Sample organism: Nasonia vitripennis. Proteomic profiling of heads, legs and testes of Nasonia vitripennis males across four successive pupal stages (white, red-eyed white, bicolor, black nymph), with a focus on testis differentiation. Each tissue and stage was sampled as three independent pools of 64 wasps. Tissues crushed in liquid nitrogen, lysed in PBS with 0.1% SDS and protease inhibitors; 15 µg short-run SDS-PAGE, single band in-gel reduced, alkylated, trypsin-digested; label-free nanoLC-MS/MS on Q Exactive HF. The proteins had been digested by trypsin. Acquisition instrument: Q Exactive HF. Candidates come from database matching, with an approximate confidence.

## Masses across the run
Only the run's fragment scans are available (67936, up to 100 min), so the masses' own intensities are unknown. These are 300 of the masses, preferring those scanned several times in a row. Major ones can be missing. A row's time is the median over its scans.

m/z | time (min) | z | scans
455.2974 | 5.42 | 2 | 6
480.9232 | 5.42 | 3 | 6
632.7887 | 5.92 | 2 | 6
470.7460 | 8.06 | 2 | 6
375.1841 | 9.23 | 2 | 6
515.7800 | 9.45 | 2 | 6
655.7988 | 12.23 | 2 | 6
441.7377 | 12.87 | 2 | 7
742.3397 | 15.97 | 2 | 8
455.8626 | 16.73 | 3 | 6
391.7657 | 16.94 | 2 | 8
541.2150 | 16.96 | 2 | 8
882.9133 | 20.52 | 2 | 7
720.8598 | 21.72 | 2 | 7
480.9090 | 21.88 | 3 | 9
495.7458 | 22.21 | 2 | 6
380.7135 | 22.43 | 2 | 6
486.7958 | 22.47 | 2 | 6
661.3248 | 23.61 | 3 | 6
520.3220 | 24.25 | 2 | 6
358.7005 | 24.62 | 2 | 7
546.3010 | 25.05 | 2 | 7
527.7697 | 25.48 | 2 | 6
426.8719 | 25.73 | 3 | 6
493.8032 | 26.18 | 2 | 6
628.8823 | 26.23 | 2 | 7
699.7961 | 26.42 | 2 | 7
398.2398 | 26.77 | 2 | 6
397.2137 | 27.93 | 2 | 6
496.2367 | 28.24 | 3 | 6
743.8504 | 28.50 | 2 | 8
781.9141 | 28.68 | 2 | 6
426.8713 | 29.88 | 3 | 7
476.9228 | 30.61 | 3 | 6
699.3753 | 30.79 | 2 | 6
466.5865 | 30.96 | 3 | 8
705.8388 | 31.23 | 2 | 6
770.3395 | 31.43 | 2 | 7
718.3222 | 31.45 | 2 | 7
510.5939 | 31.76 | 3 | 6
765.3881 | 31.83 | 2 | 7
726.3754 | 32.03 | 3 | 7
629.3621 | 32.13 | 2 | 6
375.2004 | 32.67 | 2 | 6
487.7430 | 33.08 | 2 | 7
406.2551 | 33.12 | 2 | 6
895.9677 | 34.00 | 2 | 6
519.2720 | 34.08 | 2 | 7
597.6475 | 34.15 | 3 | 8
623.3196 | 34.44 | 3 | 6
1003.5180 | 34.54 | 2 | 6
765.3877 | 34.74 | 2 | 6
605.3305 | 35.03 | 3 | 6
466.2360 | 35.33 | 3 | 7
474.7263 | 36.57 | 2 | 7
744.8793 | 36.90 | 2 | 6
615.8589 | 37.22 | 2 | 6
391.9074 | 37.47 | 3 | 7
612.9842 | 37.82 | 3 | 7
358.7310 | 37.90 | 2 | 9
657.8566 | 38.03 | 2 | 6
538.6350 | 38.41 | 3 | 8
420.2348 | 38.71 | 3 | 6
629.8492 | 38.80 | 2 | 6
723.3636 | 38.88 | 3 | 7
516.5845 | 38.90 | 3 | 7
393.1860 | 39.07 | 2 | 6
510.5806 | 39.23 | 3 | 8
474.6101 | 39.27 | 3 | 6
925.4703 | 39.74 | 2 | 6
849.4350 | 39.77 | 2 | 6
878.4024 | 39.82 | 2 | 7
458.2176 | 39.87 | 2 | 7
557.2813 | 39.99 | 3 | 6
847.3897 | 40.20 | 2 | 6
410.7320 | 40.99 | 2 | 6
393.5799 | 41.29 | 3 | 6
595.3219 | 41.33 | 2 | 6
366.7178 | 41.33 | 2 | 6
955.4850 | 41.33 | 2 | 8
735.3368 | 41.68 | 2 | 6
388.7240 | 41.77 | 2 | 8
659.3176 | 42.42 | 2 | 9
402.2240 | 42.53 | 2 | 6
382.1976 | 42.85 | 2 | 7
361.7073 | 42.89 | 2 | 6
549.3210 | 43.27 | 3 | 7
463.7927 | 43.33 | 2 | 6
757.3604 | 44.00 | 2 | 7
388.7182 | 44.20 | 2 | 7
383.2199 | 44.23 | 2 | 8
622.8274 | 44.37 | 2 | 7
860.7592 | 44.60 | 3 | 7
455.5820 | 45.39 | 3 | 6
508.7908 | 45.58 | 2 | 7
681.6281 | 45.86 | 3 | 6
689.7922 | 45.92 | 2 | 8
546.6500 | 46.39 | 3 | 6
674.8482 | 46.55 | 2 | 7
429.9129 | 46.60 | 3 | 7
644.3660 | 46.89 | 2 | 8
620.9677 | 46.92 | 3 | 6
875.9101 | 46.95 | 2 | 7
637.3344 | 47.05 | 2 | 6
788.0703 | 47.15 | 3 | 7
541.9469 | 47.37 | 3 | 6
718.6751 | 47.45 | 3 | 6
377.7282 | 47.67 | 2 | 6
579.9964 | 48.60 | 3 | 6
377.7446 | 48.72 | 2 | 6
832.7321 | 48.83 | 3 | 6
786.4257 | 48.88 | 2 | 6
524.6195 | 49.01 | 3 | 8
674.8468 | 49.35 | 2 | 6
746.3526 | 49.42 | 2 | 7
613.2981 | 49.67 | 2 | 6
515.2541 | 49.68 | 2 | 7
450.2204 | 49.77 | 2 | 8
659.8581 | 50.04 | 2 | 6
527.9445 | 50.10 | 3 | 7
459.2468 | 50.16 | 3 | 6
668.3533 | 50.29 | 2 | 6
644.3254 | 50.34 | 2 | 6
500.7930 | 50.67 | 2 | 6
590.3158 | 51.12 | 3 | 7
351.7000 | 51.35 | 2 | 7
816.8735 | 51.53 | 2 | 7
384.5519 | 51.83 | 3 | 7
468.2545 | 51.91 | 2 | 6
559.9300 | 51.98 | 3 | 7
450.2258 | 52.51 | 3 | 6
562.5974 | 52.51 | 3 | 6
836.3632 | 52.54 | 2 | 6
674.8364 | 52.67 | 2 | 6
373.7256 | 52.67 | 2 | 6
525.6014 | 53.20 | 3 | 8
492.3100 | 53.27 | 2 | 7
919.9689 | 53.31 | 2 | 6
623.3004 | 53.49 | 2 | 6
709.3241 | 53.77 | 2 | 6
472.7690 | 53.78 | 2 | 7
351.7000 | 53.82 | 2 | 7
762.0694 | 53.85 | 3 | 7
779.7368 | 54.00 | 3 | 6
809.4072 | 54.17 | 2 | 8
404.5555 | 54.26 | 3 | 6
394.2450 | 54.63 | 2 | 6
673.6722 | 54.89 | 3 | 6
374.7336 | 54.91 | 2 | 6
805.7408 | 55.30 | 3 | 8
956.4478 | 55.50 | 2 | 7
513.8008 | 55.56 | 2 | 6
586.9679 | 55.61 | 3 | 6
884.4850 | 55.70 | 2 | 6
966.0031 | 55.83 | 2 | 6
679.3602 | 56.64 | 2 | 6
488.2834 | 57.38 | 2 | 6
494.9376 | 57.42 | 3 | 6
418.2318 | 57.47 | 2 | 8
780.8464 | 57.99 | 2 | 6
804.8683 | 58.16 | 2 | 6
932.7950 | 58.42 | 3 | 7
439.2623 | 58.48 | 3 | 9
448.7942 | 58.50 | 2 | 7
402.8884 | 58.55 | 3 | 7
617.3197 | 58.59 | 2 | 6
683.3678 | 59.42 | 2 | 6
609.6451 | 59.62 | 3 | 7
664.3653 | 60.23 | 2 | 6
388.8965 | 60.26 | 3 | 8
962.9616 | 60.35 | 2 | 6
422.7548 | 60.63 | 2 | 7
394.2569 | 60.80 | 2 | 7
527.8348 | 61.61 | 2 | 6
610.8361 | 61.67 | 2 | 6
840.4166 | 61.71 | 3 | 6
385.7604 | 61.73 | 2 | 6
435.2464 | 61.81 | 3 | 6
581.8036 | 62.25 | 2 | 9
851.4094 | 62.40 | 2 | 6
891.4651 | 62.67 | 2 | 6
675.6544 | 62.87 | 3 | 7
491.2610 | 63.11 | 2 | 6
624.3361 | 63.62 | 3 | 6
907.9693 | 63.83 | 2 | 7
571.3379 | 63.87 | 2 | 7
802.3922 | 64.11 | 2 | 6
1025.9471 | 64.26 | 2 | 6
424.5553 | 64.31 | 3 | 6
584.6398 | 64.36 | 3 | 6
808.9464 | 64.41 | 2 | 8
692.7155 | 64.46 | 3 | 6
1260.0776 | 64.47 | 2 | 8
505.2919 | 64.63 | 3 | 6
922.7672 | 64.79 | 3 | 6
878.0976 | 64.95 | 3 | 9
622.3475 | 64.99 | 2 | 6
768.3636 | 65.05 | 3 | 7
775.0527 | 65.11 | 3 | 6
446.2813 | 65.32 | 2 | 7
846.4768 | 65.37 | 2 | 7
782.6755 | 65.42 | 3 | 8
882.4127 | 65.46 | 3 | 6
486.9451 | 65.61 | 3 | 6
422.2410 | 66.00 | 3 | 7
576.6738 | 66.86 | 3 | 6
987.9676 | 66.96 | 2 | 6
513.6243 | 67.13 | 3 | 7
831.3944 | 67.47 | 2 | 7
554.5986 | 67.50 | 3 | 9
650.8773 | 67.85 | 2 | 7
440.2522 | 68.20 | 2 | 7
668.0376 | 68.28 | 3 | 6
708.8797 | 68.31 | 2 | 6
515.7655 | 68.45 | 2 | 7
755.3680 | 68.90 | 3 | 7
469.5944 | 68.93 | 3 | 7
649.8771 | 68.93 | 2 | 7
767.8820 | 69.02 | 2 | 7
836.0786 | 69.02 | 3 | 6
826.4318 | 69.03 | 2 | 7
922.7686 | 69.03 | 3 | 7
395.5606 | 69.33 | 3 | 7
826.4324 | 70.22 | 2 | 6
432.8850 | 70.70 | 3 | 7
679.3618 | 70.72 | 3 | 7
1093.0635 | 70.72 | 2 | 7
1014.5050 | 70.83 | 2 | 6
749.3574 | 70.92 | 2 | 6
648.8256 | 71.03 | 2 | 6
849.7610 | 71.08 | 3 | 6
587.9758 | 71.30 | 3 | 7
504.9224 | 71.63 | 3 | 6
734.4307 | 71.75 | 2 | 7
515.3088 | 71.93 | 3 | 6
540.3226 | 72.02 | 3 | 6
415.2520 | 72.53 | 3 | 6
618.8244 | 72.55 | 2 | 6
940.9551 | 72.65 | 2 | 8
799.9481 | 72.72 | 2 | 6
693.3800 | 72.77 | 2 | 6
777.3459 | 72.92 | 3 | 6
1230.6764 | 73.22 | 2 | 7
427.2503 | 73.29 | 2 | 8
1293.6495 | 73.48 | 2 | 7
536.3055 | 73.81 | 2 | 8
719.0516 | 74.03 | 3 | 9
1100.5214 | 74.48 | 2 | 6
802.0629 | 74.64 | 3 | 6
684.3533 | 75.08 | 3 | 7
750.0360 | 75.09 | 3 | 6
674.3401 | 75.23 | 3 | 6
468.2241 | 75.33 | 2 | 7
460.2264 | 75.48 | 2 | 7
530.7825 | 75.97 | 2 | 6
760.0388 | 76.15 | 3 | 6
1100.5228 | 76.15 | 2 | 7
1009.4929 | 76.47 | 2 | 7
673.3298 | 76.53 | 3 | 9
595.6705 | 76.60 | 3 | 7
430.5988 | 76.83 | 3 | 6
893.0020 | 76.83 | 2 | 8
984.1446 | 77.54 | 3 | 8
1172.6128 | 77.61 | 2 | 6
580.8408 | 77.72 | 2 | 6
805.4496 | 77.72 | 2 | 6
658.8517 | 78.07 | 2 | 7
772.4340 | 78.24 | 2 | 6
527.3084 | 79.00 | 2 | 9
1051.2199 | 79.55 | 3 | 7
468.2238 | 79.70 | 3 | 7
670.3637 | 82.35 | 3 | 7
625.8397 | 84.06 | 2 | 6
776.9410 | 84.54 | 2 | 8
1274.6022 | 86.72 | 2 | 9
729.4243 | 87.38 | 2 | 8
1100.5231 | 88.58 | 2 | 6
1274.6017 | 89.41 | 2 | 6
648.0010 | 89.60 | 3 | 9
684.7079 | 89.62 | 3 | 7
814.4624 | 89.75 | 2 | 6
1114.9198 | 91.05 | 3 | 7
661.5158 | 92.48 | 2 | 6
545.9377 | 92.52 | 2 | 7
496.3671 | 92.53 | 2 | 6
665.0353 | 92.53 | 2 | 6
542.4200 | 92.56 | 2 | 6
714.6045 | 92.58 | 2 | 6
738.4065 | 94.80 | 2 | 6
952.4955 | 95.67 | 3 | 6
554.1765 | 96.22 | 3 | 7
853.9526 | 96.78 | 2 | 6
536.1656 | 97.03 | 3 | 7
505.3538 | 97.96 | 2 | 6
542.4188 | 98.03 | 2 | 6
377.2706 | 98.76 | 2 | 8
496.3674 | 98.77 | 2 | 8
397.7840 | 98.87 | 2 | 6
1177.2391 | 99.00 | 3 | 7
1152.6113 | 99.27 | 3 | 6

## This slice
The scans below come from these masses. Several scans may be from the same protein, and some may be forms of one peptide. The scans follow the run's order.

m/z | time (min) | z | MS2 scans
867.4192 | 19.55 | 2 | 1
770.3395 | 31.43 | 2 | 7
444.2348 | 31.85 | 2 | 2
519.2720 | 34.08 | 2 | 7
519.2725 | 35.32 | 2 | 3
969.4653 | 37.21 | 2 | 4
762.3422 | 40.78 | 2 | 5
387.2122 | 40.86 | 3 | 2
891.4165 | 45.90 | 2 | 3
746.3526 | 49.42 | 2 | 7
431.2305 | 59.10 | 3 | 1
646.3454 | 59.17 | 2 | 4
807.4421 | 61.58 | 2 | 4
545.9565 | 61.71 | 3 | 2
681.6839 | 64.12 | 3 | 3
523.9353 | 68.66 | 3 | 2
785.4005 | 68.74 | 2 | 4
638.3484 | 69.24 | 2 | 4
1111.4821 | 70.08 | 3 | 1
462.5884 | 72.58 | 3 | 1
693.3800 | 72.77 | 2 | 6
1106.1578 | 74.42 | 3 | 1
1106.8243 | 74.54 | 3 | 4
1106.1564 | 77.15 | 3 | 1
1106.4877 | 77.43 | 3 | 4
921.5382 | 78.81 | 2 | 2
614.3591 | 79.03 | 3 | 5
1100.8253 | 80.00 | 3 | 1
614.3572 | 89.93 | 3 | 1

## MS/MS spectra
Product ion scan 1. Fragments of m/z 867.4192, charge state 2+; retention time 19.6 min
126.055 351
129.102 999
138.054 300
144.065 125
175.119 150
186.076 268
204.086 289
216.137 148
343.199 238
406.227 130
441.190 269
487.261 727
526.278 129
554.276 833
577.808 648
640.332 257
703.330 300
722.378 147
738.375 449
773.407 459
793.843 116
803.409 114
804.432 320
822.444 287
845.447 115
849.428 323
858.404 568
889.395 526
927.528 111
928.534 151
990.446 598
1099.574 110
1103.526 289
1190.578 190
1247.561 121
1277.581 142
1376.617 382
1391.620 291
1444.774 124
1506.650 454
Assignment: KVDNSSLTGESEPQSR (prob. 99%)
What each peak is: 175.119 y1 +R, 487.261 y4 +PQS, 703.330 y6 +SE, 889.395 y8 +GE, 990.446 y9 +T, 1103.526 y10 +L, 1190.578 y11 +S, 1277.581 y12 +S, 1391.620 y13 +N, 1506.650 y14 +D, 343.199 b3 +KVD, 845.447 b8, 1247.561 b12, 858.404 p-H2O++

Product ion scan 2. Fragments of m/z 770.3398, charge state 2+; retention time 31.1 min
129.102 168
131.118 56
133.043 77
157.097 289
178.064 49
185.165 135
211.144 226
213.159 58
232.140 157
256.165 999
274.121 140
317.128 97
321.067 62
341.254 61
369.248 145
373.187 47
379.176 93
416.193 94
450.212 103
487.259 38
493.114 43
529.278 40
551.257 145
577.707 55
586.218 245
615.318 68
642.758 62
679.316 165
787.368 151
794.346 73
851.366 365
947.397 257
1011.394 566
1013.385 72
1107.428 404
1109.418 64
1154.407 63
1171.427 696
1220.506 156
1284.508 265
Assignment: GVVIC(+57.02)C(+57.02)GDQTAM(+15.99)GR (prob. 99%)
What each peak is: 232.140 y2 +GR, 379.176 y3 +M(+15.99), 450.212 y4 +A, 551.257 y5 +T, 679.316 y6 +Q, 794.346 y7 +D, 851.366 y8 +G, 1011.394 y9 +C(+57.02), 1171.427 y10 +C(+57.02), 586.218 y10++, 1284.508 y11 +I, 642.758 y11++, 157.097 b2 +GV, 256.165 b3 +V, 369.248 b4 +I, 529.278 b5 +C(+57.02), 487.259 y5-CH4SO, 615.318 y6-CH4SO, 787.368 y8-CH4SO, 947.397 y9-CH4SO, 1107.428 y10-CH4SO, 1154.407 y10-NH3, 577.707 y10-NH3++, 1220.506 y11-CH4SO, 129.102 a2, 341.254 a4, 185.165 internal VI-CO, 213.159 internal VI, 274.121 internal IC(+57.02), 321.067 internal C(+57.02)C(+57.02), 373.187 internal VIC(+57.02), 493.114 internal C(+57.02)C(+57.02)GD, 133.043 imm. C(cam)

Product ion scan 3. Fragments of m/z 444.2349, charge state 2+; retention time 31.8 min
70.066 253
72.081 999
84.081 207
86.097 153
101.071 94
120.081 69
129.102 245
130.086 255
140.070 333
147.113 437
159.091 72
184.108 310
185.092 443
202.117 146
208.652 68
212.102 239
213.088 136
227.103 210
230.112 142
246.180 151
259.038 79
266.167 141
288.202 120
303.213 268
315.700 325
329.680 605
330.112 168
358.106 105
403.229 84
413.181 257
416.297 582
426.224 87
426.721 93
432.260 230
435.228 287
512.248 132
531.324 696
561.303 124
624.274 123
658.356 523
Assignment: QTPEWVK (prob. 99%)
What each peak is: 147.113 y1 +K, 246.180 y2 +V, 432.260 y3 +W, 561.303 y4 +E, 658.356 y5 +P, 329.680 y5++, 230.112 b2 +QT, 129.102 y1-H2O, 130.086 y1-NH3, 212.102 b2-H2O, 213.088 b2-NH3, 624.274 b5-H2O, 101.071 a1, 202.117 a2, 435.228 p-H2O++, 227.103 internal PE, 413.181 internal PEW, 512.248 internal PEWV, 70.066 imm. P, 72.081 imm. V, 84.081 imm. K-NH3, 159.091 imm. W

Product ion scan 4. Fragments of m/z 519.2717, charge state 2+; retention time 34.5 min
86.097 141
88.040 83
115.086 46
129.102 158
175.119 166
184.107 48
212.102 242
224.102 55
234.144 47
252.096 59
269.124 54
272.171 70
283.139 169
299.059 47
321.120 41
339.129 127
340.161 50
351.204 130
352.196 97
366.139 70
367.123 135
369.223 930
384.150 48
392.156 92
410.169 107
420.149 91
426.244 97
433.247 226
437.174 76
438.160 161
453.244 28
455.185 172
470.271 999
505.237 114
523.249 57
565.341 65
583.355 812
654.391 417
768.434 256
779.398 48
Assignment: DGPNALTPPR (prob. 99%)
What each peak is: 175.119 y1 +R, 272.171 y2 +P, 369.223 y3 +P, 470.271 y4 +T, 583.355 y5 +L, 654.391 y6 +A, 768.434 y7 +N, 433.247 y8++ +P, 384.150 b4, 455.185 b5 +A, 352.196 y3-NH3, 453.244 y4-NH3, 565.341 y5-H2O, 252.096 b3-H2O, 366.139 b4-H2O, 367.123 b4-NH3, 437.174 b5-H2O, 438.160 b5-NH3, 88.040 a1, 184.107 internal PN-CO, 212.102 internal PN, 269.124 internal GPN, 283.139 internal PNA, 340.161 internal GPNA, 86.097 imm. L/I

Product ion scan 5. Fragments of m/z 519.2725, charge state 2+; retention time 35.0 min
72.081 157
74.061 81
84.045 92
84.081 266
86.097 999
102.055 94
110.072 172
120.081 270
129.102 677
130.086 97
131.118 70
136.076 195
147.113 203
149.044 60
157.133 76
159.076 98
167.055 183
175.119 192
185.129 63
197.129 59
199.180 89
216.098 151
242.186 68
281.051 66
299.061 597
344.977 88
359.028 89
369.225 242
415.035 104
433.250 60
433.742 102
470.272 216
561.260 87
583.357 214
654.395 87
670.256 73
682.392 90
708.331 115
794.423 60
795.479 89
Same precursor as scan 4. Recurring here: that scan's y1, y3, y4, y5, y6 and y8++.
Assignment: DGPNALTPPR (prob. 99%)
What each peak is: 175.119 y1 +R, 369.225 y3 +PP, 470.272 y4 +T, 583.357 y5 +L, 654.395 y6 +A, 433.250 y8++ +PN, 74.061 imm. T, 86.097 imm. L/I

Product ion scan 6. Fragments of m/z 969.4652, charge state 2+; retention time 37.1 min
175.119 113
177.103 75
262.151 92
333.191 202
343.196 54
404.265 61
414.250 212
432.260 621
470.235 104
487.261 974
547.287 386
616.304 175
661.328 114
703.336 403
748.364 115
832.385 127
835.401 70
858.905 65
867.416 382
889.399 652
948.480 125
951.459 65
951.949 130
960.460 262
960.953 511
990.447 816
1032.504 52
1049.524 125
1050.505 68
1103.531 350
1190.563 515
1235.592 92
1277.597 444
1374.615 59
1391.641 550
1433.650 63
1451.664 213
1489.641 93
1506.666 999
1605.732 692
Against scan 1, the neutral mass is about 204.09 Da heavier. The peaks in common include that scan's y6, y8, y9, y10, y11, y12, y13 and y14. Shifted by that mass: scan 1's b3 to 547.287 (b5 here), b8 to 1049.524 (b10 here), b12 to 1451.664 (b14 here).
Assignment: GFKVDNSSLTGESEPQSR (prob. 99%)
What each peak is: 175.119 y1 +R, 262.151 y2 +S, 487.261 y4 +PQ, 616.304 y5 +E, 703.336 y6 +S, 832.385 y7 +E, 889.399 y8 +G, 990.447 y9 +T, 1103.531 y10 +L, 1190.563 y11 +S, 1277.597 y12 +S, 1391.641 y13 +N, 1506.666 y14 +D, 1605.732 y15 +V, 867.416 y16++ +K, 333.191 b3 +GFK, 432.260 b4 +V, 547.287 b5 +D, 661.328 b6 +N, 748.364 b7 +S, 835.401 b8 +S, 948.480 b9 +L, 1049.524 b10 +T, 1235.592 b12 +GE, 1451.664 b14 +SE, 470.235 y4-NH3, 1374.615 y13-NH3, 1489.641 y14-NH3, 858.905 y16-NH3++, 414.250 b4-H2O, 1032.504 b10-NH3, 1433.650 b14-H2O, 177.103 a2, 404.265 a4, 960.460 p-H2O++, 960.953 p-NH3++, 343.196 internal KVD

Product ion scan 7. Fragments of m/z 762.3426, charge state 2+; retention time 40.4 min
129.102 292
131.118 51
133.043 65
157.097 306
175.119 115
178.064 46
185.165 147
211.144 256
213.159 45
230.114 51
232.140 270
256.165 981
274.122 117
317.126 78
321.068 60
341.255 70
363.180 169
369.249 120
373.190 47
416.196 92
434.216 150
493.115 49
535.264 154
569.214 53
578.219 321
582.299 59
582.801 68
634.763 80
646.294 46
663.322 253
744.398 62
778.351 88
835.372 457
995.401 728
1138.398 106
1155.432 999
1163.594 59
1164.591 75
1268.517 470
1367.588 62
Relative to scan 2, this peptide measures about 15.99 Da lighter. Recurring here: that scan's b2, b3, b4 and y2. Shifted by that mass: scan 2's y3 to 363.180, y4 to 434.216, y5 to 535.264, y6 to 663.322, y7 to 778.351.
Assignment: GVVIC(+57.02)C(+57.02)GDQTAMGR (prob. 99%)
What each peak is: 175.119 y1 +R, 232.140 y2 +G, 363.180 y3 +M, 434.216 y4 +A, 535.264 y5 +T, 663.322 y6 +Q, 778.351 y7 +D, 835.372 y8 +G, 995.401 y9 +C(+57.02), 1155.432 y10 +C(+57.02), 578.219 y10++, 1268.517 y11 +I, 634.763 y11++, 1367.588 y12 +V, 157.097 b2 +GV, 256.165 b3 +V, 369.249 b4 +I, 646.294 y6-NH3, 1138.398 y10-NH3, 569.214 y10-H2O++, 129.102 a2, 341.255 a4, 185.165 internal VI-CO, 213.159 internal VI, 230.114 internal QT, 274.122 internal IC(+57.02), 321.068 internal C(+57.02)C(+57.02), 373.190 internal VIC(+57.02), 493.115 internal C(+57.02)C(+57.02)GD, 133.043 imm. C(cam)

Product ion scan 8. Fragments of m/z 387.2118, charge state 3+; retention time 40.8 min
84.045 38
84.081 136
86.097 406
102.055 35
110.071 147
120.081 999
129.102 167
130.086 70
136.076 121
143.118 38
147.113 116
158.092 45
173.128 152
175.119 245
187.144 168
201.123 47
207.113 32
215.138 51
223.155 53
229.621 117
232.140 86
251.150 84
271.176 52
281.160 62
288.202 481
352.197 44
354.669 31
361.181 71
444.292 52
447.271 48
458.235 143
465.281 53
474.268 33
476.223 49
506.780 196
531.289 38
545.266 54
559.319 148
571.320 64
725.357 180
Assignment: FGDRIPADLR (prob. 99%)
What each peak is: 175.119 y1 +R, 288.202 y2 +L, 474.268 y4 +AD, 571.320 y5 +P, 506.780 y9++, 476.223 b4, 158.092 y1-NH3, 271.176 y2-NH3, 86.097 imm. L/I, 120.081 imm. F

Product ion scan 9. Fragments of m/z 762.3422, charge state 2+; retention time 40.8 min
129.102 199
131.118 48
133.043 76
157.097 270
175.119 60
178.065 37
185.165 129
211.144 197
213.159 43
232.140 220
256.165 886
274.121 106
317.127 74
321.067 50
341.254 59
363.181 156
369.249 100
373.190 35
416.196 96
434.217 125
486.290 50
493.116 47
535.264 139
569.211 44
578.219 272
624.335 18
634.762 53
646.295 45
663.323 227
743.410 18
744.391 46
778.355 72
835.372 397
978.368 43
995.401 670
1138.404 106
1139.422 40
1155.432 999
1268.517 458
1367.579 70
Same precursor as scan 7 and at about the same time. Recurring here: that scan's y7, y8, y9, y10, y10++, y11, y11++ and y12.
Assignment: GVVIC(+57.02)C(+57.02)GDQTAMGR (prob. 99%)
What each peak is: 175.119 y1 +R, 232.140 y2 +G, 363.181 y3 +M, 434.217 y4 +A, 535.264 y5 +T, 663.323 y6 +Q, 778.355 y7 +D, 835.372 y8 +G, 995.401 y9 +C(+57.02), 1155.432 y10 +C(+57.02), 578.219 y10++, 1268.517 y11 +I, 634.762 y11++, 1367.579 y12 +V, 157.097 b2 +GV, 256.165 b3 +V, 369.249 b4 +I, 646.295 y6-NH3, 978.368 y9-NH3, 1138.404 y10-NH3, 569.211 y10-H2O++, 129.102 a2, 341.254 a4, 185.165 internal VI-CO, 213.159 internal VI, 274.121 internal IC(+57.02), 321.067 internal C(+57.02)C(+57.02), 373.190 internal VIC(+57.02), 493.116 internal C(+57.02)C(+57.02)GD, 133.043 imm. C(cam)

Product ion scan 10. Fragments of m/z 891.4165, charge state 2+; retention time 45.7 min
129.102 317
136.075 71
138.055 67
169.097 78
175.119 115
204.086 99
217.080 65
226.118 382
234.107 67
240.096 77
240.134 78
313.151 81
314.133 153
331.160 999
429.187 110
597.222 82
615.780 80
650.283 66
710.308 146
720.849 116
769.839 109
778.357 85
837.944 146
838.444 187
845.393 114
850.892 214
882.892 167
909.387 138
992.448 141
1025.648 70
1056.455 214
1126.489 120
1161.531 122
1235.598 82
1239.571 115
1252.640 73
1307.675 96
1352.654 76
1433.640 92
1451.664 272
Compared with scan 6, the neutral mass is about 156.10 Da lighter. Shared peaks include that scan's b12 and b14. Moved by the same mass: scan 6's y4 to 331.160 (y3 here).
Assignment: GFKVDNSSLTGESEPQS (prob. 60%)
What each peak is: 234.107 y2 +QS, 331.160 y3 +P, 1235.598 b12, 1451.664 b14 +SE, 217.080 y2-NH3, 313.151 y3-H2O, 314.133 y3-NH3, 1433.640 b14-H2O, 882.892 p-NH3++

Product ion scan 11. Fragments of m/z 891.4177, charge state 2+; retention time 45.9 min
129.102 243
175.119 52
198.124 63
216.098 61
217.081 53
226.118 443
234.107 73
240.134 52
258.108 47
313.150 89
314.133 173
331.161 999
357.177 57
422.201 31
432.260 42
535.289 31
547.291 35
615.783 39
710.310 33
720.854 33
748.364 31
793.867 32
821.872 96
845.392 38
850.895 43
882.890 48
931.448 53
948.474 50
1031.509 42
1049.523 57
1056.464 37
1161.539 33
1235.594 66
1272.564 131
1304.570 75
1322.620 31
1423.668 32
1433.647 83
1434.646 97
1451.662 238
Against scan 6, the neutral mass is about 156.10 Da lighter. Shared peaks include that scan's b4, b5, b7, b9, b10, b12 and b14. Moved by the same mass: scan 6's y4 to 331.161 (y3 here).
Assignment: GFKVDNSSLTGESEPQS (prob. 99%)
What each peak is: 234.107 y2 +QS, 331.161 y3 +P, 432.260 b4, 547.291 b5 +D, 748.364 b7 +NS, 948.474 b9 +SL, 1049.523 b10 +T, 1235.594 b12 +GE, 1322.620 b13 +S, 1451.662 b14 +E, 216.098 y2-H2O, 217.081 y2-NH3, 313.150 y3-H2O, 314.133 y3-NH3, 931.448 b9-NH3, 1031.509 b10-H2O, 1433.647 b14-H2O, 1434.646 b14-NH3, 1423.668 a14, 882.890 p-NH3++, 198.124 internal PQ-CO, 226.118 internal PQ

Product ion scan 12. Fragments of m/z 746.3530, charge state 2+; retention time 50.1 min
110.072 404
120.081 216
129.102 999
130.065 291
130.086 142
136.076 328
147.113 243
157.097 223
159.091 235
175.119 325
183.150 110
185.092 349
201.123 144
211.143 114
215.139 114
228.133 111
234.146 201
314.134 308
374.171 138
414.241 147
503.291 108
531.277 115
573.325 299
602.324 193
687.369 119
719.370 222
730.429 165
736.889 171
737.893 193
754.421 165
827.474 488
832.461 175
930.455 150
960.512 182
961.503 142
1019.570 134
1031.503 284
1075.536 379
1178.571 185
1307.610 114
Assignment: SPEFTNENPLESK (prob. 99%)
What each peak is: 147.113 y1 +K, 234.146 y2 +S, 573.325 y5 +PLE, 687.369 y6 +N, 930.455 y8 +NE, 1031.503 y9 +T, 1178.571 y10 +F, 1307.610 y11 +E, 185.092 b2 +SP, 314.134 b3 +E, 129.102 y1-H2O, 130.086 y1-NH3, 157.097 a2, 374.171 internal PEF, 120.081 imm. F

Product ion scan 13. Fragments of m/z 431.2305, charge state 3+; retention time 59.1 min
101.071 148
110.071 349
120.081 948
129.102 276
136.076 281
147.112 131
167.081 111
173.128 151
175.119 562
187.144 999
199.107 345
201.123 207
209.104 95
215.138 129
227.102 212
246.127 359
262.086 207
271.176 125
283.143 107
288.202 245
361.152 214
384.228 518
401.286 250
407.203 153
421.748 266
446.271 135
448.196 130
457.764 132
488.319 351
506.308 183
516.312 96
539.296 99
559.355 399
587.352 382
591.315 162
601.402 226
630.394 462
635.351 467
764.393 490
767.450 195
Assignment: NM(+15.99)VPQFATVIR (prob. 99%)
What each peak is: 175.119 y1 +R, 288.202 y2 +I, 488.319 y4 +TV, 559.355 y5 +A, 262.086 b2 +NM(+15.99), 361.152 b3 +V, 271.176 y2-NH3, 101.071 imm. Q, 120.081 imm. F

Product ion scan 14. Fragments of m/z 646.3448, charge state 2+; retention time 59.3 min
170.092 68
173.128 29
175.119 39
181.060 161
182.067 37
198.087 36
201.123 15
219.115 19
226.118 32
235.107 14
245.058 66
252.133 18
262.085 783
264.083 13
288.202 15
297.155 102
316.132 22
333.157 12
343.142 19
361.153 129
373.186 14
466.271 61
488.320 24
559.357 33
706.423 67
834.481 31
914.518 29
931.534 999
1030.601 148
Same neutral mass as scan 13, at another charge and at about the same time. Shared peaks include that scan's b2, b3, y1, y2, y4 and y5.
Assignment: NM(+15.99)VPQFATVIR (prob. 99%)
What each peak is: 175.119 y1 +R, 288.202 y2 +I, 488.320 y4 +TV, 559.357 y5 +A, 706.423 y6 +F, 834.481 y7 +Q, 931.534 y8 +P, 466.271 y8++, 1030.601 y9 +V, 262.085 b2 +NM(+15.99), 361.153 b3 +V, 198.087 b2-CH4SO, 245.058 b2-NH3, 297.155 b3-CH4SO, 343.142 b3-H2O, 333.157 a3, 173.128 internal TV-CO, 201.123 internal TV, 226.118 internal PQ, 373.186 internal PQF

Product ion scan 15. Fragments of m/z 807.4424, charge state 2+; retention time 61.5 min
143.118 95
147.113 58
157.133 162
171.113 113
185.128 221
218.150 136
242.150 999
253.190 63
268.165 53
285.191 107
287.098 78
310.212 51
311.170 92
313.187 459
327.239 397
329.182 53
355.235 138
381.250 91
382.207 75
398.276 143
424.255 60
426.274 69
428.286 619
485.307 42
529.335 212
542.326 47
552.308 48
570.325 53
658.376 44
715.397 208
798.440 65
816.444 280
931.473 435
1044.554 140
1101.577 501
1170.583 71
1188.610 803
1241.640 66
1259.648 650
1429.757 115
Assignment: IAGLASGLDTGETPIAK (prob. 99%)
What each peak is: 147.113 y1 +K, 218.150 y2 +A, 428.286 y4 +PI, 529.335 y5 +T, 658.376 y6 +E, 715.397 y7 +G, 816.444 y8 +T, 931.473 y9 +D, 1044.554 y10 +L, 1101.577 y11 +G, 1188.610 y12 +S, 1259.648 y13 +A, 1429.757 y15 +GL, 185.128 b2 +IA, 242.150 b3 +G, 355.235 b4 +L, 426.274 b5 +A, 570.325 b7 +SG, 798.440 b9 +LD, 1241.640 y13-H2O, 552.308 b7-H2O, 157.133 a2, 327.239 a4, 398.276 a5, 542.326 a7, 143.118 internal GL-CO, 171.113 internal GL, 313.187 internal AGLA, 329.182 internal GLAS

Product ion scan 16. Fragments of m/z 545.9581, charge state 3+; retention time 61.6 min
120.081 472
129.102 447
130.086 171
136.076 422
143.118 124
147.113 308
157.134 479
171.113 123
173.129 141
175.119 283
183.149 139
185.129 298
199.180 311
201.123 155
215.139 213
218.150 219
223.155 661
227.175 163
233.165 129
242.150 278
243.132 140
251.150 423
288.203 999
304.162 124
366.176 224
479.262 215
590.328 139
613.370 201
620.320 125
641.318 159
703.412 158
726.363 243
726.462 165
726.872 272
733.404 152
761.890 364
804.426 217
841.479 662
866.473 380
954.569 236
Assignment: IAGLASGLDTGETPIAK plus a sodium ion in place of a proton (+21.982 Da), site not determined (prob. 40%)
What each peak is: 147.113 y1 +K, 218.150 y2 +A, 641.318 y13++, 761.890 y16++ +AGL, 185.129 b2 +IA, 242.150 b3 +G, 129.102 y1-H2O, 130.086 y1-NH3, 201.123 y2-NH3, 157.134 a2

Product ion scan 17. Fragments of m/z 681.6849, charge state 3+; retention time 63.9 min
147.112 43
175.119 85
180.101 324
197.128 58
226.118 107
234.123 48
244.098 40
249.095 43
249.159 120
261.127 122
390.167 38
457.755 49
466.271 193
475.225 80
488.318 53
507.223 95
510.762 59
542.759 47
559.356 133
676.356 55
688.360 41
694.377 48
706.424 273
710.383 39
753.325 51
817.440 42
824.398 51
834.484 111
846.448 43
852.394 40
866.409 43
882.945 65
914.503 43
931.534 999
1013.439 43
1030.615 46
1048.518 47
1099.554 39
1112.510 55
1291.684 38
Compared with scan 14, the neutral mass is about 751.36 Da heavier. Recurring here: scan 14's y1, y4, y5, y6, y7, y8, y8++ and y9. Moved by the same mass: that scan's b2 to 1013.439 (b8 here), b3 to 1112.510 (b9 here).
Assignment: IM(+15.99)ESFKNM(+15.99)VPQFATVIR (prob. 99%)
What each peak is: 175.119 y1 +R, 488.318 y4 +TVI, 559.356 y5 +A, 706.424 y6 +F, 834.484 y7 +Q, 931.534 y8 +P, 466.271 y8++, 1030.615 y9 +V, 1291.684 y11 +NM(+15.99), 710.383 y12++ +K, 261.127 b2 +IM(+15.99), 390.167 b3 +E, 866.409 b7, 1013.439 b8 +M(+15.99), 507.223 b8++, 1112.510 b9 +V, 914.503 y8-NH3, 457.755 y8-NH3++, 197.128 b2-CH4SO, 1048.518 b9-CH4SO, 226.118 internal PQ

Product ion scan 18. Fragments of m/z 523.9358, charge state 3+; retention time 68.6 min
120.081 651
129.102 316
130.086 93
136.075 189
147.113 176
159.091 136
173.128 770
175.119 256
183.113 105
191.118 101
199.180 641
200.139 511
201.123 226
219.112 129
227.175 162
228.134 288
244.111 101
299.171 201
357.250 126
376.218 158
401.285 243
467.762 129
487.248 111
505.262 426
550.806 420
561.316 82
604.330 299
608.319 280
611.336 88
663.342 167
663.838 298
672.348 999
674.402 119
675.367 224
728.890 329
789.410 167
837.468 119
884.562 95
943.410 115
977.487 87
Assignment: NLAFFSTNAVEGTAK (prob. 99%)
What each peak is: 147.113 y1 +K, 376.218 y4 +GTA, 505.262 y5 +E, 604.330 y6 +V, 675.367 y7 +A, 789.410 y8 +N, 977.487 y10 +ST, 228.134 b2 +NL, 299.171 b3 +A, 129.102 y1-H2O, 130.086 y1-NH3, 201.123 y2-NH3, 487.248 y5-H2O, 200.139 a2, 120.081 imm. F

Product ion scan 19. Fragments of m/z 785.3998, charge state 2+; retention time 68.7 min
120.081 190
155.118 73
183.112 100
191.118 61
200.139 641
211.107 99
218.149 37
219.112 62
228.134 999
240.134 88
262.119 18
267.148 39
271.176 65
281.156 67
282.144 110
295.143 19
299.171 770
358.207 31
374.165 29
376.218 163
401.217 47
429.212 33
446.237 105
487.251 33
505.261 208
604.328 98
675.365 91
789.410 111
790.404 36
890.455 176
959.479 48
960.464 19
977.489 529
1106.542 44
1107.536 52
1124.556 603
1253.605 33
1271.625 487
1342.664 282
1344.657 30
The same neutral mass as scan 18, in a different charge state and at about the same time. Shared peaks include that scan's b2, b3, y4, y5, y6, y7, y8 and y10.
Assignment: NLAFFSTNAVEGTAK (prob. 99%)
What each peak is: 218.149 y2 +AK, 376.218 y4 +GT, 505.261 y5 +E, 604.328 y6 +V, 675.365 y7 +A, 789.410 y8 +N, 890.455 y9 +T, 977.489 y10 +S, 1124.556 y11 +F, 1271.625 y12 +F, 1342.664 y13 +A, 228.134 b2 +NL, 299.171 b3 +A, 446.237 b4 +F, 358.207 y4-H2O, 487.251 y5-H2O, 959.479 y10-H2O, 960.464 y10-NH3, 1106.542 y11-H2O, 1107.536 y11-NH3, 1253.605 y12-H2O, 211.107 b2-NH3, 282.144 b3-NH3, 429.212 b4-NH3, 200.139 a2, 271.176 a3, 191.118 internal AF-CO, 219.112 internal AF, 267.148 internal FF-CO, 295.143 internal FF, 374.165 internal STNA, 120.081 imm. F

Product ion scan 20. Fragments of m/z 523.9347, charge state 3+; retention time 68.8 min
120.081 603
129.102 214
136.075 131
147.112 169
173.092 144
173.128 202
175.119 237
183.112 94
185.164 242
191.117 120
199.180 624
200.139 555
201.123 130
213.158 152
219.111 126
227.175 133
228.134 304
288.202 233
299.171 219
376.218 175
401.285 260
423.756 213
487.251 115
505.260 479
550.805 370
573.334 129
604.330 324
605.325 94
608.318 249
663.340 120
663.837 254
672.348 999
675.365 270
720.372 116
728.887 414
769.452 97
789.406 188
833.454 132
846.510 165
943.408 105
The same neutral mass as scan 19, at another charge and at about the same time. Recurring here: scan 19's b2, b3, y4, y5, y6, y7 and y8.
Assignment: NLAFFSTNAVEGTAK (prob. 99%)
What each peak is: 147.112 y1 +K, 376.218 y4 +GTA, 505.260 y5 +E, 604.330 y6 +V, 675.365 y7 +A, 789.406 y8 +N, 228.134 b2 +NL, 299.171 b3 +A, 129.102 y1-H2O, 201.123 y2-NH3, 487.251 y5-H2O, 200.139 a2, 120.081 imm. F

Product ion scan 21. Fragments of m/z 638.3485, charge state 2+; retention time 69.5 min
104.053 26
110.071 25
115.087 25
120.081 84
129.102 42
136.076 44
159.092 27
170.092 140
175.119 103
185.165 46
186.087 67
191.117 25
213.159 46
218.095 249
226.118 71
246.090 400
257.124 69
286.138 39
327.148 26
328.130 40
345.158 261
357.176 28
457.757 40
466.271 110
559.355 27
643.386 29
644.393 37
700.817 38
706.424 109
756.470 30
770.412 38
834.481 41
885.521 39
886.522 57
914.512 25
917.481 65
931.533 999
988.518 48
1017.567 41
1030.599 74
Relative to scan 13, this peptide measures about 15.99 Da lighter. The peaks in common include scan 13's y1 and y5. Moved by the same mass: scan 13's b3 to 345.158.
Assignment: NMVPQFATVIR (prob. 99%)
What each peak is: 175.119 y1 +R, 559.355 y5, 706.424 y6 +F, 834.481 y7 +Q, 931.533 y8 +P, 466.271 y8++, 1030.599 y9 +V, 246.090 b2 +NM, 345.158 b3 +V, 914.512 y8-NH3, 457.757 y8-NH3++, 327.148 b3-H2O, 328.130 b3-NH3, 218.095 a2, 185.165 internal VI-CO, 213.159 internal VI, 226.118 internal PQ, 104.053 imm. M, 120.081 imm. F

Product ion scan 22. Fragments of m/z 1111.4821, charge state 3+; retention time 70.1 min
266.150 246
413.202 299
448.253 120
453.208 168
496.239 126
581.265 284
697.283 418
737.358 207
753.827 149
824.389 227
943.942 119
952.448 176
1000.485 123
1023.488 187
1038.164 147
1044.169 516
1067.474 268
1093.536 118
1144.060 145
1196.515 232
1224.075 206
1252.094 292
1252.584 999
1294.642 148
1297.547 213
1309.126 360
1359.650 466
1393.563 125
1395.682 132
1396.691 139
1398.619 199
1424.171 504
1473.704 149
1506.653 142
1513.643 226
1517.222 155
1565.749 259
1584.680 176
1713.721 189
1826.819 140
Assignment: M(+15.99)TVAHM(+15.99)WFDNQIIEADTTEDQSGVQYDR (prob. 99%)
What each peak is: 453.208 y3 +YDR, 581.265 y4 +Q, 737.358 y6 +GV, 824.389 y7 +S, 952.448 y8 +Q, 1067.474 y9 +D, 1196.515 y10 +E, 1297.547 y11 +T, 1398.619 y12 +T, 1513.643 y13 +D, 1584.680 y14 +A, 1713.721 y15 +E, 1826.819 y16 +I, 1393.563 b11, 697.283 b11++, 1506.653 b12 +I, 753.827 b12++
Probably co-isolated: SLPSVETLGC(+57.02)TSVIC(+57.02)SDKTGTLTTNQMSVSR/3 at m/z 1110.54, with 448.253 y4, 1023.488 y9, 1294.642 y12, 1395.682 y13

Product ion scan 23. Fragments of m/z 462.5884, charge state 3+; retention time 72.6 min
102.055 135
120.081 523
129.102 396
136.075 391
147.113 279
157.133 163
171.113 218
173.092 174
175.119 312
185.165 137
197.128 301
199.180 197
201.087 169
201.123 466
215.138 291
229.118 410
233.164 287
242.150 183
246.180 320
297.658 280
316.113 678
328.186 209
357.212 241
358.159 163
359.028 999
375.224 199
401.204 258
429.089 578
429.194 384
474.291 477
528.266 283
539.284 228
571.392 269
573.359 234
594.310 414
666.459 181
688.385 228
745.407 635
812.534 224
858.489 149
Assignment: AEDLVLGDVVEVK (prob. 99%)
What each peak is: 147.113 y1 +K, 246.180 y2 +V, 375.224 y3 +E, 474.291 y4 +V, 573.359 y5 +V, 688.385 y6 +D, 745.407 y7 +G, 858.489 y8 +L, 201.087 b2 +AE, 316.113 b3 +D, 429.194 b4 +L, 528.266 b5 +V, 129.102 y1-H2O, 357.212 y3-H2O, 173.092 a2, 401.204 a4, 328.186 internal DLV, 358.159 internal EDL, 102.055 imm. E

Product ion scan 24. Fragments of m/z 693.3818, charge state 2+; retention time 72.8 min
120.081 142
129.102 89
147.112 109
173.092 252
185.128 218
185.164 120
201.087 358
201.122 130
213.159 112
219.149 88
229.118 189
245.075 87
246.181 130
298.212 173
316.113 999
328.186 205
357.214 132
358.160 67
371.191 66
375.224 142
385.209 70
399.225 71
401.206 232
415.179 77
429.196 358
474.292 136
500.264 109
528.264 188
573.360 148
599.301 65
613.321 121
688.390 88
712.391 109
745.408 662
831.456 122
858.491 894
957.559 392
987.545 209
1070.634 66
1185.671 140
The same neutral mass as scan 23, in a different charge state and at about the same time. The peaks in common include that scan's y1, y2, y3, y4, y5, y6, y7 and y8.
Assignment: AEDLVLGDVVEVK (prob. 99%)
What each peak is: 147.112 y1 +K, 246.181 y2 +V, 375.224 y3 +E, 474.292 y4 +V, 573.360 y5 +V, 688.390 y6 +D, 745.408 y7 +G, 858.491 y8 +L, 957.559 y9 +V, 1070.634 y10 +L, 1185.671 y11 +D, 201.087 b2 +AE, 316.113 b3 +D, 429.196 b4 +L, 528.264 b5 +V, 129.102 y1-H2O, 357.214 y3-H2O, 173.092 a2, 401.206 a4, 185.164 internal LV-CO, 201.122 internal DL-CO, 213.159 internal LV, 229.118 internal DL, 245.075 internal ED, 328.186 internal DLV, 358.160 internal EDL, 371.191 internal GDVV, 385.209 internal VLGD

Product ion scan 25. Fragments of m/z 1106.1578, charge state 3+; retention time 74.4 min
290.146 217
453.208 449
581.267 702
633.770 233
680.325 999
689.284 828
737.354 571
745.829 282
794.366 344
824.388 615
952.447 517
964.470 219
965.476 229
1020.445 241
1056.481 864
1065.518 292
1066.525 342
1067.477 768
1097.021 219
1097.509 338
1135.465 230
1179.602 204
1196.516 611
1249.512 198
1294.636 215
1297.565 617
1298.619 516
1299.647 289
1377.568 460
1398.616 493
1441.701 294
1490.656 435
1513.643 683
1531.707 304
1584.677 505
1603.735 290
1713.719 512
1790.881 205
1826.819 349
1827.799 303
Against scan 22, the neutral mass is about 15.97 Da lighter. Shared peaks include scan 22's y9, y10, y11, y12, y13, y14, y15 and y16. Shifted by that mass, divided by the ion's charge: that scan's b11 to 1377.568, b11++ to 689.284, b12 to 1490.656, b12++ to 745.829.
Assignment: MTVAHM(+15.99)WFDNQIIEADTTEDQSGVQYDR (prob. 80%); M(+15.99)TVAHMWFDNQIIEADTTEDQSGVQYDR (prob. 15%)
Positional isomers that this scan does not fully resolve.
What each peak is (top candidate): 290.146 y2 +DR, 453.208 y3 +Y, 581.267 y4 +Q, 737.354 y6 +GV, 824.388 y7 +S, 952.447 y8 +Q, 1067.477 y9 +D, 1196.516 y10 +E, 1297.565 y11 +T, 1398.616 y12 +T, 1513.643 y13 +D, 1584.677 y14 +A, 1713.719 y15 +E, 1826.819 y16 +I, 1020.445 b8, 1135.465 b9 +D, 1249.512 b10 +N, 1377.568 b11 +Q, 689.284 b11++, 1490.656 b12 +I, 745.829 b12++, 1603.735 b13 +I

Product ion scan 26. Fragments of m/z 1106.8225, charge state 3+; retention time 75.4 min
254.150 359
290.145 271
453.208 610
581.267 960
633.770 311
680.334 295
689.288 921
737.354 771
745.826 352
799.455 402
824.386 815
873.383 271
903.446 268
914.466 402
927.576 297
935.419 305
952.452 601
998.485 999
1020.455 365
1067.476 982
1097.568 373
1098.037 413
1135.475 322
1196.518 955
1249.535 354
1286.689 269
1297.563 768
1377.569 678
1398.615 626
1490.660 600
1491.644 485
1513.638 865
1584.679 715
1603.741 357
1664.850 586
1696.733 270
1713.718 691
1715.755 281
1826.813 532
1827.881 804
Assignment: MTVAHM(+15.99)WFDNQIIEADTTEDQSGVQYDR as its M+2 isotope (prob. 65%); M(+15.99)TVAHMWFDNQIIEADTTEDQSGVQYDR as its M+2 isotope (prob. 20%); MTVAHMW(+15.99)FDNQIIEADTTEDQSGVQYDR as its M+2 isotope (prob. 10%)
Positional isomers that this scan does not fully resolve.
What each peak is (top candidate): 290.145 y2 +DR, 453.208 y3 +Y, 581.267 y4 +Q, 680.334 y5 +V, 737.354 y6 +G, 824.386 y7 +S, 952.452 y8 +Q, 1067.476 y9 +D, 1196.518 y10 +E, 1297.563 y11 +T, 1398.615 y12 +T, 1513.638 y13 +D, 1584.679 y14 +A, 1713.718 y15 +E, 1826.813 y16 +I, 873.383 b7, 1020.455 b8 +F, 1135.475 b9 +D, 1377.569 b11 +NQ, 689.288 b11++, 1490.660 b12 +I, 745.826 b12++, 1603.741 b13 +I, 935.419 y8-NH3, 1715.755 b14-NH3

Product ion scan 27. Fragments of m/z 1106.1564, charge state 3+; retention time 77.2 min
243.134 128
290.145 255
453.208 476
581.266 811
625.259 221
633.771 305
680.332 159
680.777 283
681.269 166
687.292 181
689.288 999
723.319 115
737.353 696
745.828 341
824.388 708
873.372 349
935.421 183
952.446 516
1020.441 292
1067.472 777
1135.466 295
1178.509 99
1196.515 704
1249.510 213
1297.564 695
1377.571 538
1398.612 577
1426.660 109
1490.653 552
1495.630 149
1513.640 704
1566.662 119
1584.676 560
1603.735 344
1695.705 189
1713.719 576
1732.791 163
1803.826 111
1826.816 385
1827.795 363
Against scan 22, this peptide measures about 15.98 Da lighter. The peaks in common include scan 22's y9, y10, y11, y12, y13, y14, y15 and y16. Shifted by that mass, divided by the ion's charge: that scan's b11 to 1377.571, b11++ to 689.288, b12 to 1490.653, b12++ to 745.828.
Assignment: MTVAHM(+15.99)WFDNQIIEADTTEDQSGVQYDR (prob. 70%); M(+15.99)TVAHMWFDNQIIEADTTEDQSGVQYDR (prob. 25%)
Positional isomers that this scan does not fully resolve.
What each peak is (top candidate): 290.145 y2 +DR, 453.208 y3 +Y, 581.266 y4 +Q, 680.332 y5 +V, 737.353 y6 +G, 824.388 y7 +S, 952.446 y8 +Q, 1067.472 y9 +D, 1196.515 y10 +E, 1297.564 y11 +T, 1398.612 y12 +T, 1513.640 y13 +D, 1584.676 y14 +A, 1713.719 y15 +E, 1826.816 y16 +I, 687.292 b6, 873.372 b7 +W, 1020.441 b8 +F, 1135.466 b9 +D, 1249.510 b10 +N, 625.259 b10++, 1377.571 b11 +Q, 689.288 b11++, 1490.653 b12 +I, 745.828 b12++, 1603.735 b13 +I, 1732.791 b14 +E, 1803.826 b15 +A, 935.421 y8-NH3, 1178.509 y10-H2O, 1495.630 y13-H2O, 1566.662 y14-H2O, 1695.705 y15-H2O, 680.777 b11-NH3++, 1426.660 b12-CH4SO, 243.134 internal IE

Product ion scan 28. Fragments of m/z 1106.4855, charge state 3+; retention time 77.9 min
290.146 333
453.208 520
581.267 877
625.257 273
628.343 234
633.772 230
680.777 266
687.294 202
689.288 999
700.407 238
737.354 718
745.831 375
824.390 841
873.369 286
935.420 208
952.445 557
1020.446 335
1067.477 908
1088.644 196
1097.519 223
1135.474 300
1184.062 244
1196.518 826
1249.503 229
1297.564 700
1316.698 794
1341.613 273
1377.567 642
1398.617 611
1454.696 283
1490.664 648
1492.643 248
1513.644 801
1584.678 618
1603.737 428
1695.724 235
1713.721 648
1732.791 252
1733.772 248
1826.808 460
Assignment: MTVAHM(+15.99)WFDNQIIEADTTEDQSGVQYDR as its M+1 isotope (prob. 70%); M(+15.99)TVAHMWFDNQIIEADTTEDQSGVQYDR as its M+1 isotope (prob. 30%)
Positional isomers that this scan does not fully resolve.
What each peak is (top candidate): 290.146 y2 +DR, 453.208 y3 +Y, 581.267 y4 +Q, 737.354 y6 +GV, 824.390 y7 +S, 952.445 y8 +Q, 1067.477 y9 +D, 1196.518 y10 +E, 1297.564 y11 +T, 1398.617 y12 +T, 1513.644 y13 +D, 1584.678 y14 +A, 1713.721 y15 +E, 1826.808 y16 +I, 687.294 b6, 873.369 b7 +W, 1020.446 b8 +F, 1135.474 b9 +D, 1249.503 b10 +N, 625.257 b10++, 1377.567 b11 +Q, 689.288 b11++, 1490.664 b12 +I, 745.831 b12++, 1603.737 b13 +I, 1732.791 b14 +E, 935.420 y8-NH3, 1695.724 y15-H2O, 680.777 b11-NH3++

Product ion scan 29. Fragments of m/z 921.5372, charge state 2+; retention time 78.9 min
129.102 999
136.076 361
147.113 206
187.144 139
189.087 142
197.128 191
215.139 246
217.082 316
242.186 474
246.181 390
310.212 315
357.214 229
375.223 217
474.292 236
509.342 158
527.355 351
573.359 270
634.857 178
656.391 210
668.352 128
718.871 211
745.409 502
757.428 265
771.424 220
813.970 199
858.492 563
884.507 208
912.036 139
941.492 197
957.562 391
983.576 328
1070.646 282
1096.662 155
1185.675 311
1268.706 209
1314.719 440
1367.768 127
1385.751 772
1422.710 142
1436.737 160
Assignment: LTLKAEDLVLGDVVEVK as its M+1 isotope (prob. 99%)
What each peak is: 147.113 y1 +K, 246.181 y2 +V, 375.223 y3 +E, 474.292 y4 +V, 573.359 y5 +V, 745.409 y7 +GD, 858.492 y8 +L, 957.562 y9 +V, 1070.646 y10 +L, 1185.675 y11 +D, 1314.719 y12 +E, 1385.751 y13 +A, 757.428 y14++ +K, 813.970 y15++ +L, 215.139 b2 +LT, 527.355 b5 +LKA, 656.391 b6 +E, 771.424 b7 +D, 884.507 b8 +L, 983.576 b9 +V, 1096.662 b10 +L, 1268.706 b12 +GD, 634.857 b12++, 1367.768 b13 +V, 129.102 y1-H2O, 357.214 y3-H2O, 197.128 b2-H2O, 310.212 b3-H2O, 509.342 b5-H2O, 187.144 a2, 912.036 p-H2O++, 242.186 internal LK

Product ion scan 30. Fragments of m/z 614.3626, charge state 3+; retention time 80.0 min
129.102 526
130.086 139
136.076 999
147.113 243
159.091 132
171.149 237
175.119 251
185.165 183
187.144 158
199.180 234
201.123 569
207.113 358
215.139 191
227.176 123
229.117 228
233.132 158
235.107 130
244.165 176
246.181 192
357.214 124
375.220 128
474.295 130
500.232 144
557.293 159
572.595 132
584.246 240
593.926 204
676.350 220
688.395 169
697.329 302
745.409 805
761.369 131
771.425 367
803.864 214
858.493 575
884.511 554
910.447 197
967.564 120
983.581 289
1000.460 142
Against scan 24, this peptide measures about 455.32 Da heavier. Recurring here: that scan's y1, y2, y3, y4, y7 and y8. Shifted by that mass: scan 24's b3 to 771.425 (b7 here), b4 to 884.511 (b8 here), b5 to 983.581 (b9 here).
Assignment: LTLKAEDLVLGDVVEVK (prob. 90%)
What each peak is: 147.113 y1 +K, 246.181 y2 +V, 375.220 y3 +E, 474.295 y4 +V, 745.409 y7 +GDV, 858.493 y8 +L, 215.139 b2 +LT, 771.425 b7, 884.511 b8 +L, 983.581 b9 +V, 129.102 y1-H2O, 130.086 y1-NH3, 357.214 y3-H2O, 187.144 a2

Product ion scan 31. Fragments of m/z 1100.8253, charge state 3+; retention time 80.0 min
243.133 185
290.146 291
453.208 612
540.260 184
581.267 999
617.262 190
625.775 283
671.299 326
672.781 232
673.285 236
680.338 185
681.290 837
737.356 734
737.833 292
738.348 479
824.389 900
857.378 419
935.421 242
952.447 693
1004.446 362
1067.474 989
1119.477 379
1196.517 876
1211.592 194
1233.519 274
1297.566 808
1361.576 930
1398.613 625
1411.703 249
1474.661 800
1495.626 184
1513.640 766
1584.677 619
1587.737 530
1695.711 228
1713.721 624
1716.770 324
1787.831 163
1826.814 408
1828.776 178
Relative to scan 22, the neutral mass is about 31.97 Da lighter. Recurring here: scan 22's y9, y10, y11, y12, y13, y14, y15 and y16. Shifted by that mass, divided by the ion's charge: scan 22's b11 to 1361.576, b11++ to 681.290, b12 to 1474.661, b12++ to 737.833.
Assignment: MTVAHMWFDNQIIEADTTEDQSGVQYDR (prob. 99%)
What each peak is: 290.146 y2 +DR, 453.208 y3 +Y, 581.267 y4 +Q, 680.338 y5 +V, 737.356 y6 +G, 824.389 y7 +S, 952.447 y8 +Q, 1067.474 y9 +D, 1196.517 y10 +E, 1297.566 y11 +T, 1398.613 y12 +T, 1513.640 y13 +D, 1584.677 y14 +A, 1713.721 y15 +E, 1826.814 y16 +I, 540.260 b5, 671.299 b6 +M, 857.378 b7 +W, 1004.446 b8 +F, 1119.477 b9 +D, 1233.519 b10 +N, 617.262 b10++, 1361.576 b11 +Q, 681.290 b11++, 1474.661 b12 +I, 737.833 b12++, 1587.737 b13 +I, 1787.831 b15 +EA, 935.421 y8-NH3, 1495.626 y13-H2O, 1695.711 y15-H2O, 672.781 b11-NH3++, 243.133 internal IE, 673.285 b11-NH3++ M+1

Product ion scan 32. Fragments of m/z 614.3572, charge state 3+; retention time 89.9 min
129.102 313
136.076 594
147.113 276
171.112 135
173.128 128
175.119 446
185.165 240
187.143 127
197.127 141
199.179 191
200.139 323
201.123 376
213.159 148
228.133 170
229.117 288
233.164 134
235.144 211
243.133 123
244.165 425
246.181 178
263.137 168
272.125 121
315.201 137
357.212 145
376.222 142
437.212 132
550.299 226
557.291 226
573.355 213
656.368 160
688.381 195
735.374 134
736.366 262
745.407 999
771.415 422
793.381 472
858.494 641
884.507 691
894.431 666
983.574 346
The same precursor as scan 30, but 10 min later. Shared peaks include scan 30's b7, b8, b9, y1, y2, y7 and y8.
Assignment: LTLKAEDLVLGDVVEVK (prob. 99%)
What each peak is: 147.113 y1 +K, 246.181 y2 +V, 573.355 y5 +VVE, 688.381 y6 +D, 745.407 y7 +G, 858.494 y8 +L, 771.415 b7, 884.507 b8 +L, 983.574 b9 +V, 129.102 y1-H2O, 357.212 y3-H2O, 197.127 b2-H2O, 187.143 a2, 272.125 internal GDV

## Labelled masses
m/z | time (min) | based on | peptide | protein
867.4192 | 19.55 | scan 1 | KVDNSSLTGESEPQSR | Sodium/potassium-transporting ATPase subunit alpha (A0A7M7IQN1)
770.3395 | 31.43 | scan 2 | GVVIC(+57.02)C(+57.02)GDQTAM(+15.99)GR | Sodium/potassium-transporting ATPase subunit alpha (A0A7M7IQN1)
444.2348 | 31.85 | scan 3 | QTPEWVK | Sodium/potassium-transporting ATPase subunit alpha (A0A7M7IQN1)
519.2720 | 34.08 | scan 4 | DGPNALTPPR | Sodium/potassium-transporting ATPase subunit alpha (A0A7M7IQN1)
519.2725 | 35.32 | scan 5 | DGPNALTPPR | Sodium/potassium-transporting ATPase subunit alpha (A0A7M7IQN1)
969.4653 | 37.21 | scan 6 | GFKVDNSSLTGESEPQSR | Sodium/potassium-transporting ATPase subunit alpha (A0A7M7IQN1)
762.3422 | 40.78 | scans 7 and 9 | GVVIC(+57.02)C(+57.02)GDQTAMGR | Sodium/potassium-transporting ATPase subunit alpha (A0A7M7IQN1)
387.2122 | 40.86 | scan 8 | FGDRIPADLR | Sodium/potassium-transporting ATPase subunit alpha (A0A7M7IQN1)
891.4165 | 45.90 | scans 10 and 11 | GFKVDNSSLTGESEPQS | Sodium/potassium-transporting ATPase subunit alpha (A0A7M7IQN1)
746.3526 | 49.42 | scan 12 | SPEFTNENPLESK | Sodium/potassium-transporting ATPase subunit alpha (A0A7M7IQN1)
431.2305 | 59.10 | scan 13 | NM(+15.99)VPQFATVIR | Sodium/potassium-transporting ATPase subunit alpha (A0A7M7IQN1)
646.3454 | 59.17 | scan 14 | NM(+15.99)VPQFATVIR | Sodium/potassium-transporting ATPase subunit alpha (A0A7M7IQN1)
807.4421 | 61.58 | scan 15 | IAGLASGLDTGETPIAK | Sodium/potassium-transporting ATPase subunit alpha (A0A7M7IQN1)
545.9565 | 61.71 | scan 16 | IAGLASGLDTGETPIAK plus a sodium ion in place of a proton (+21.982 Da), site not determined (only a guess) | Sodium/potassium-transporting ATPase subunit alpha (A0A7M7IQN1), if the peptide is right
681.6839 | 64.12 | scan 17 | IM(+15.99)ESFKNM(+15.99)VPQFATVIR | Sodium/potassium-transporting ATPase subunit alpha (A0A7M7IQN1)
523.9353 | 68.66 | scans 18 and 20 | NLAFFSTNAVEGTAK | Sodium/potassium-transporting ATPase subunit alpha (A0A7M7IQN1)
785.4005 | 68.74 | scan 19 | NLAFFSTNAVEGTAK | Sodium/potassium-transporting ATPase subunit alpha (A0A7M7IQN1)
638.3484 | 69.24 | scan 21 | NMVPQFATVIR | Sodium/potassium-transporting ATPase subunit alpha (A0A7M7IQN1)
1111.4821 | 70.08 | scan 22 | M(+15.99)TVAHM(+15.99)WFDNQIIEADTTEDQSGVQYDR | Sodium/potassium-transporting ATPase subunit alpha (A0A7M7IQN1)
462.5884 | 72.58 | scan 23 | AEDLVLGDVVEVK | Sodium/potassium-transporting ATPase subunit alpha (A0A7M7IQN1)
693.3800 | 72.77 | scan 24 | AEDLVLGDVVEVK | Sodium/potassium-transporting ATPase subunit alpha (A0A7M7IQN1)
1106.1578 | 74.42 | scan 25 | MTVAHM(+15.99)WFDNQIIEADTTEDQSGVQYDR (site uncertain) | Sodium/potassium-transporting ATPase subunit alpha (A0A7M7IQN1)
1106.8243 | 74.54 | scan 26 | MTVAHM(+15.99)WFDNQIIEADTTEDQSGVQYDR as its M+2 isotope (site uncertain) | Sodium/potassium-transporting ATPase subunit alpha (A0A7M7IQN1)
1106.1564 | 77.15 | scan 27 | MTVAHM(+15.99)WFDNQIIEADTTEDQSGVQYDR (site uncertain) | Sodium/potassium-transporting ATPase subunit alpha (A0A7M7IQN1)
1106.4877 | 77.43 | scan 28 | MTVAHM(+15.99)WFDNQIIEADTTEDQSGVQYDR as its M+1 isotope (site uncertain) | Sodium/potassium-transporting ATPase subunit alpha (A0A7M7IQN1)
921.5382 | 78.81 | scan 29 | LTLKAEDLVLGDVVEVK as its M+1 isotope | Sodium/potassium-transporting ATPase subunit alpha (A0A7M7IQN1)
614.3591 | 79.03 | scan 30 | LTLKAEDLVLGDVVEVK | Sodium/potassium-transporting ATPase subunit alpha (A0A7M7IQN1)
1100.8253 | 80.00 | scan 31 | MTVAHMWFDNQIIEADTTEDQSGVQYDR | Sodium/potassium-transporting ATPase subunit alpha (A0A7M7IQN1)
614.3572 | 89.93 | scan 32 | LTLKAEDLVLGDVVEVK | Sodium/potassium-transporting ATPase subunit alpha (A0A7M7IQN1)

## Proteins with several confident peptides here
- Scans 1, 2, 3, 4, 5, 6, 7, 8, 9, 11, 12, 13, 14, 15, 17, 18, 19, 20, 21, 22, 23, 24, 25, 26, 27, 28, 29, 30, 31 and 32: 15 peptides of Sodium/potassium-transporting ATPase subunit alpha (A0A7M7IQN1). These scans cover residues 96-112, 178-194, 199-225, 231-307 and 407-434 of its 1044 residues. Scans 10 and 16 may belong here too.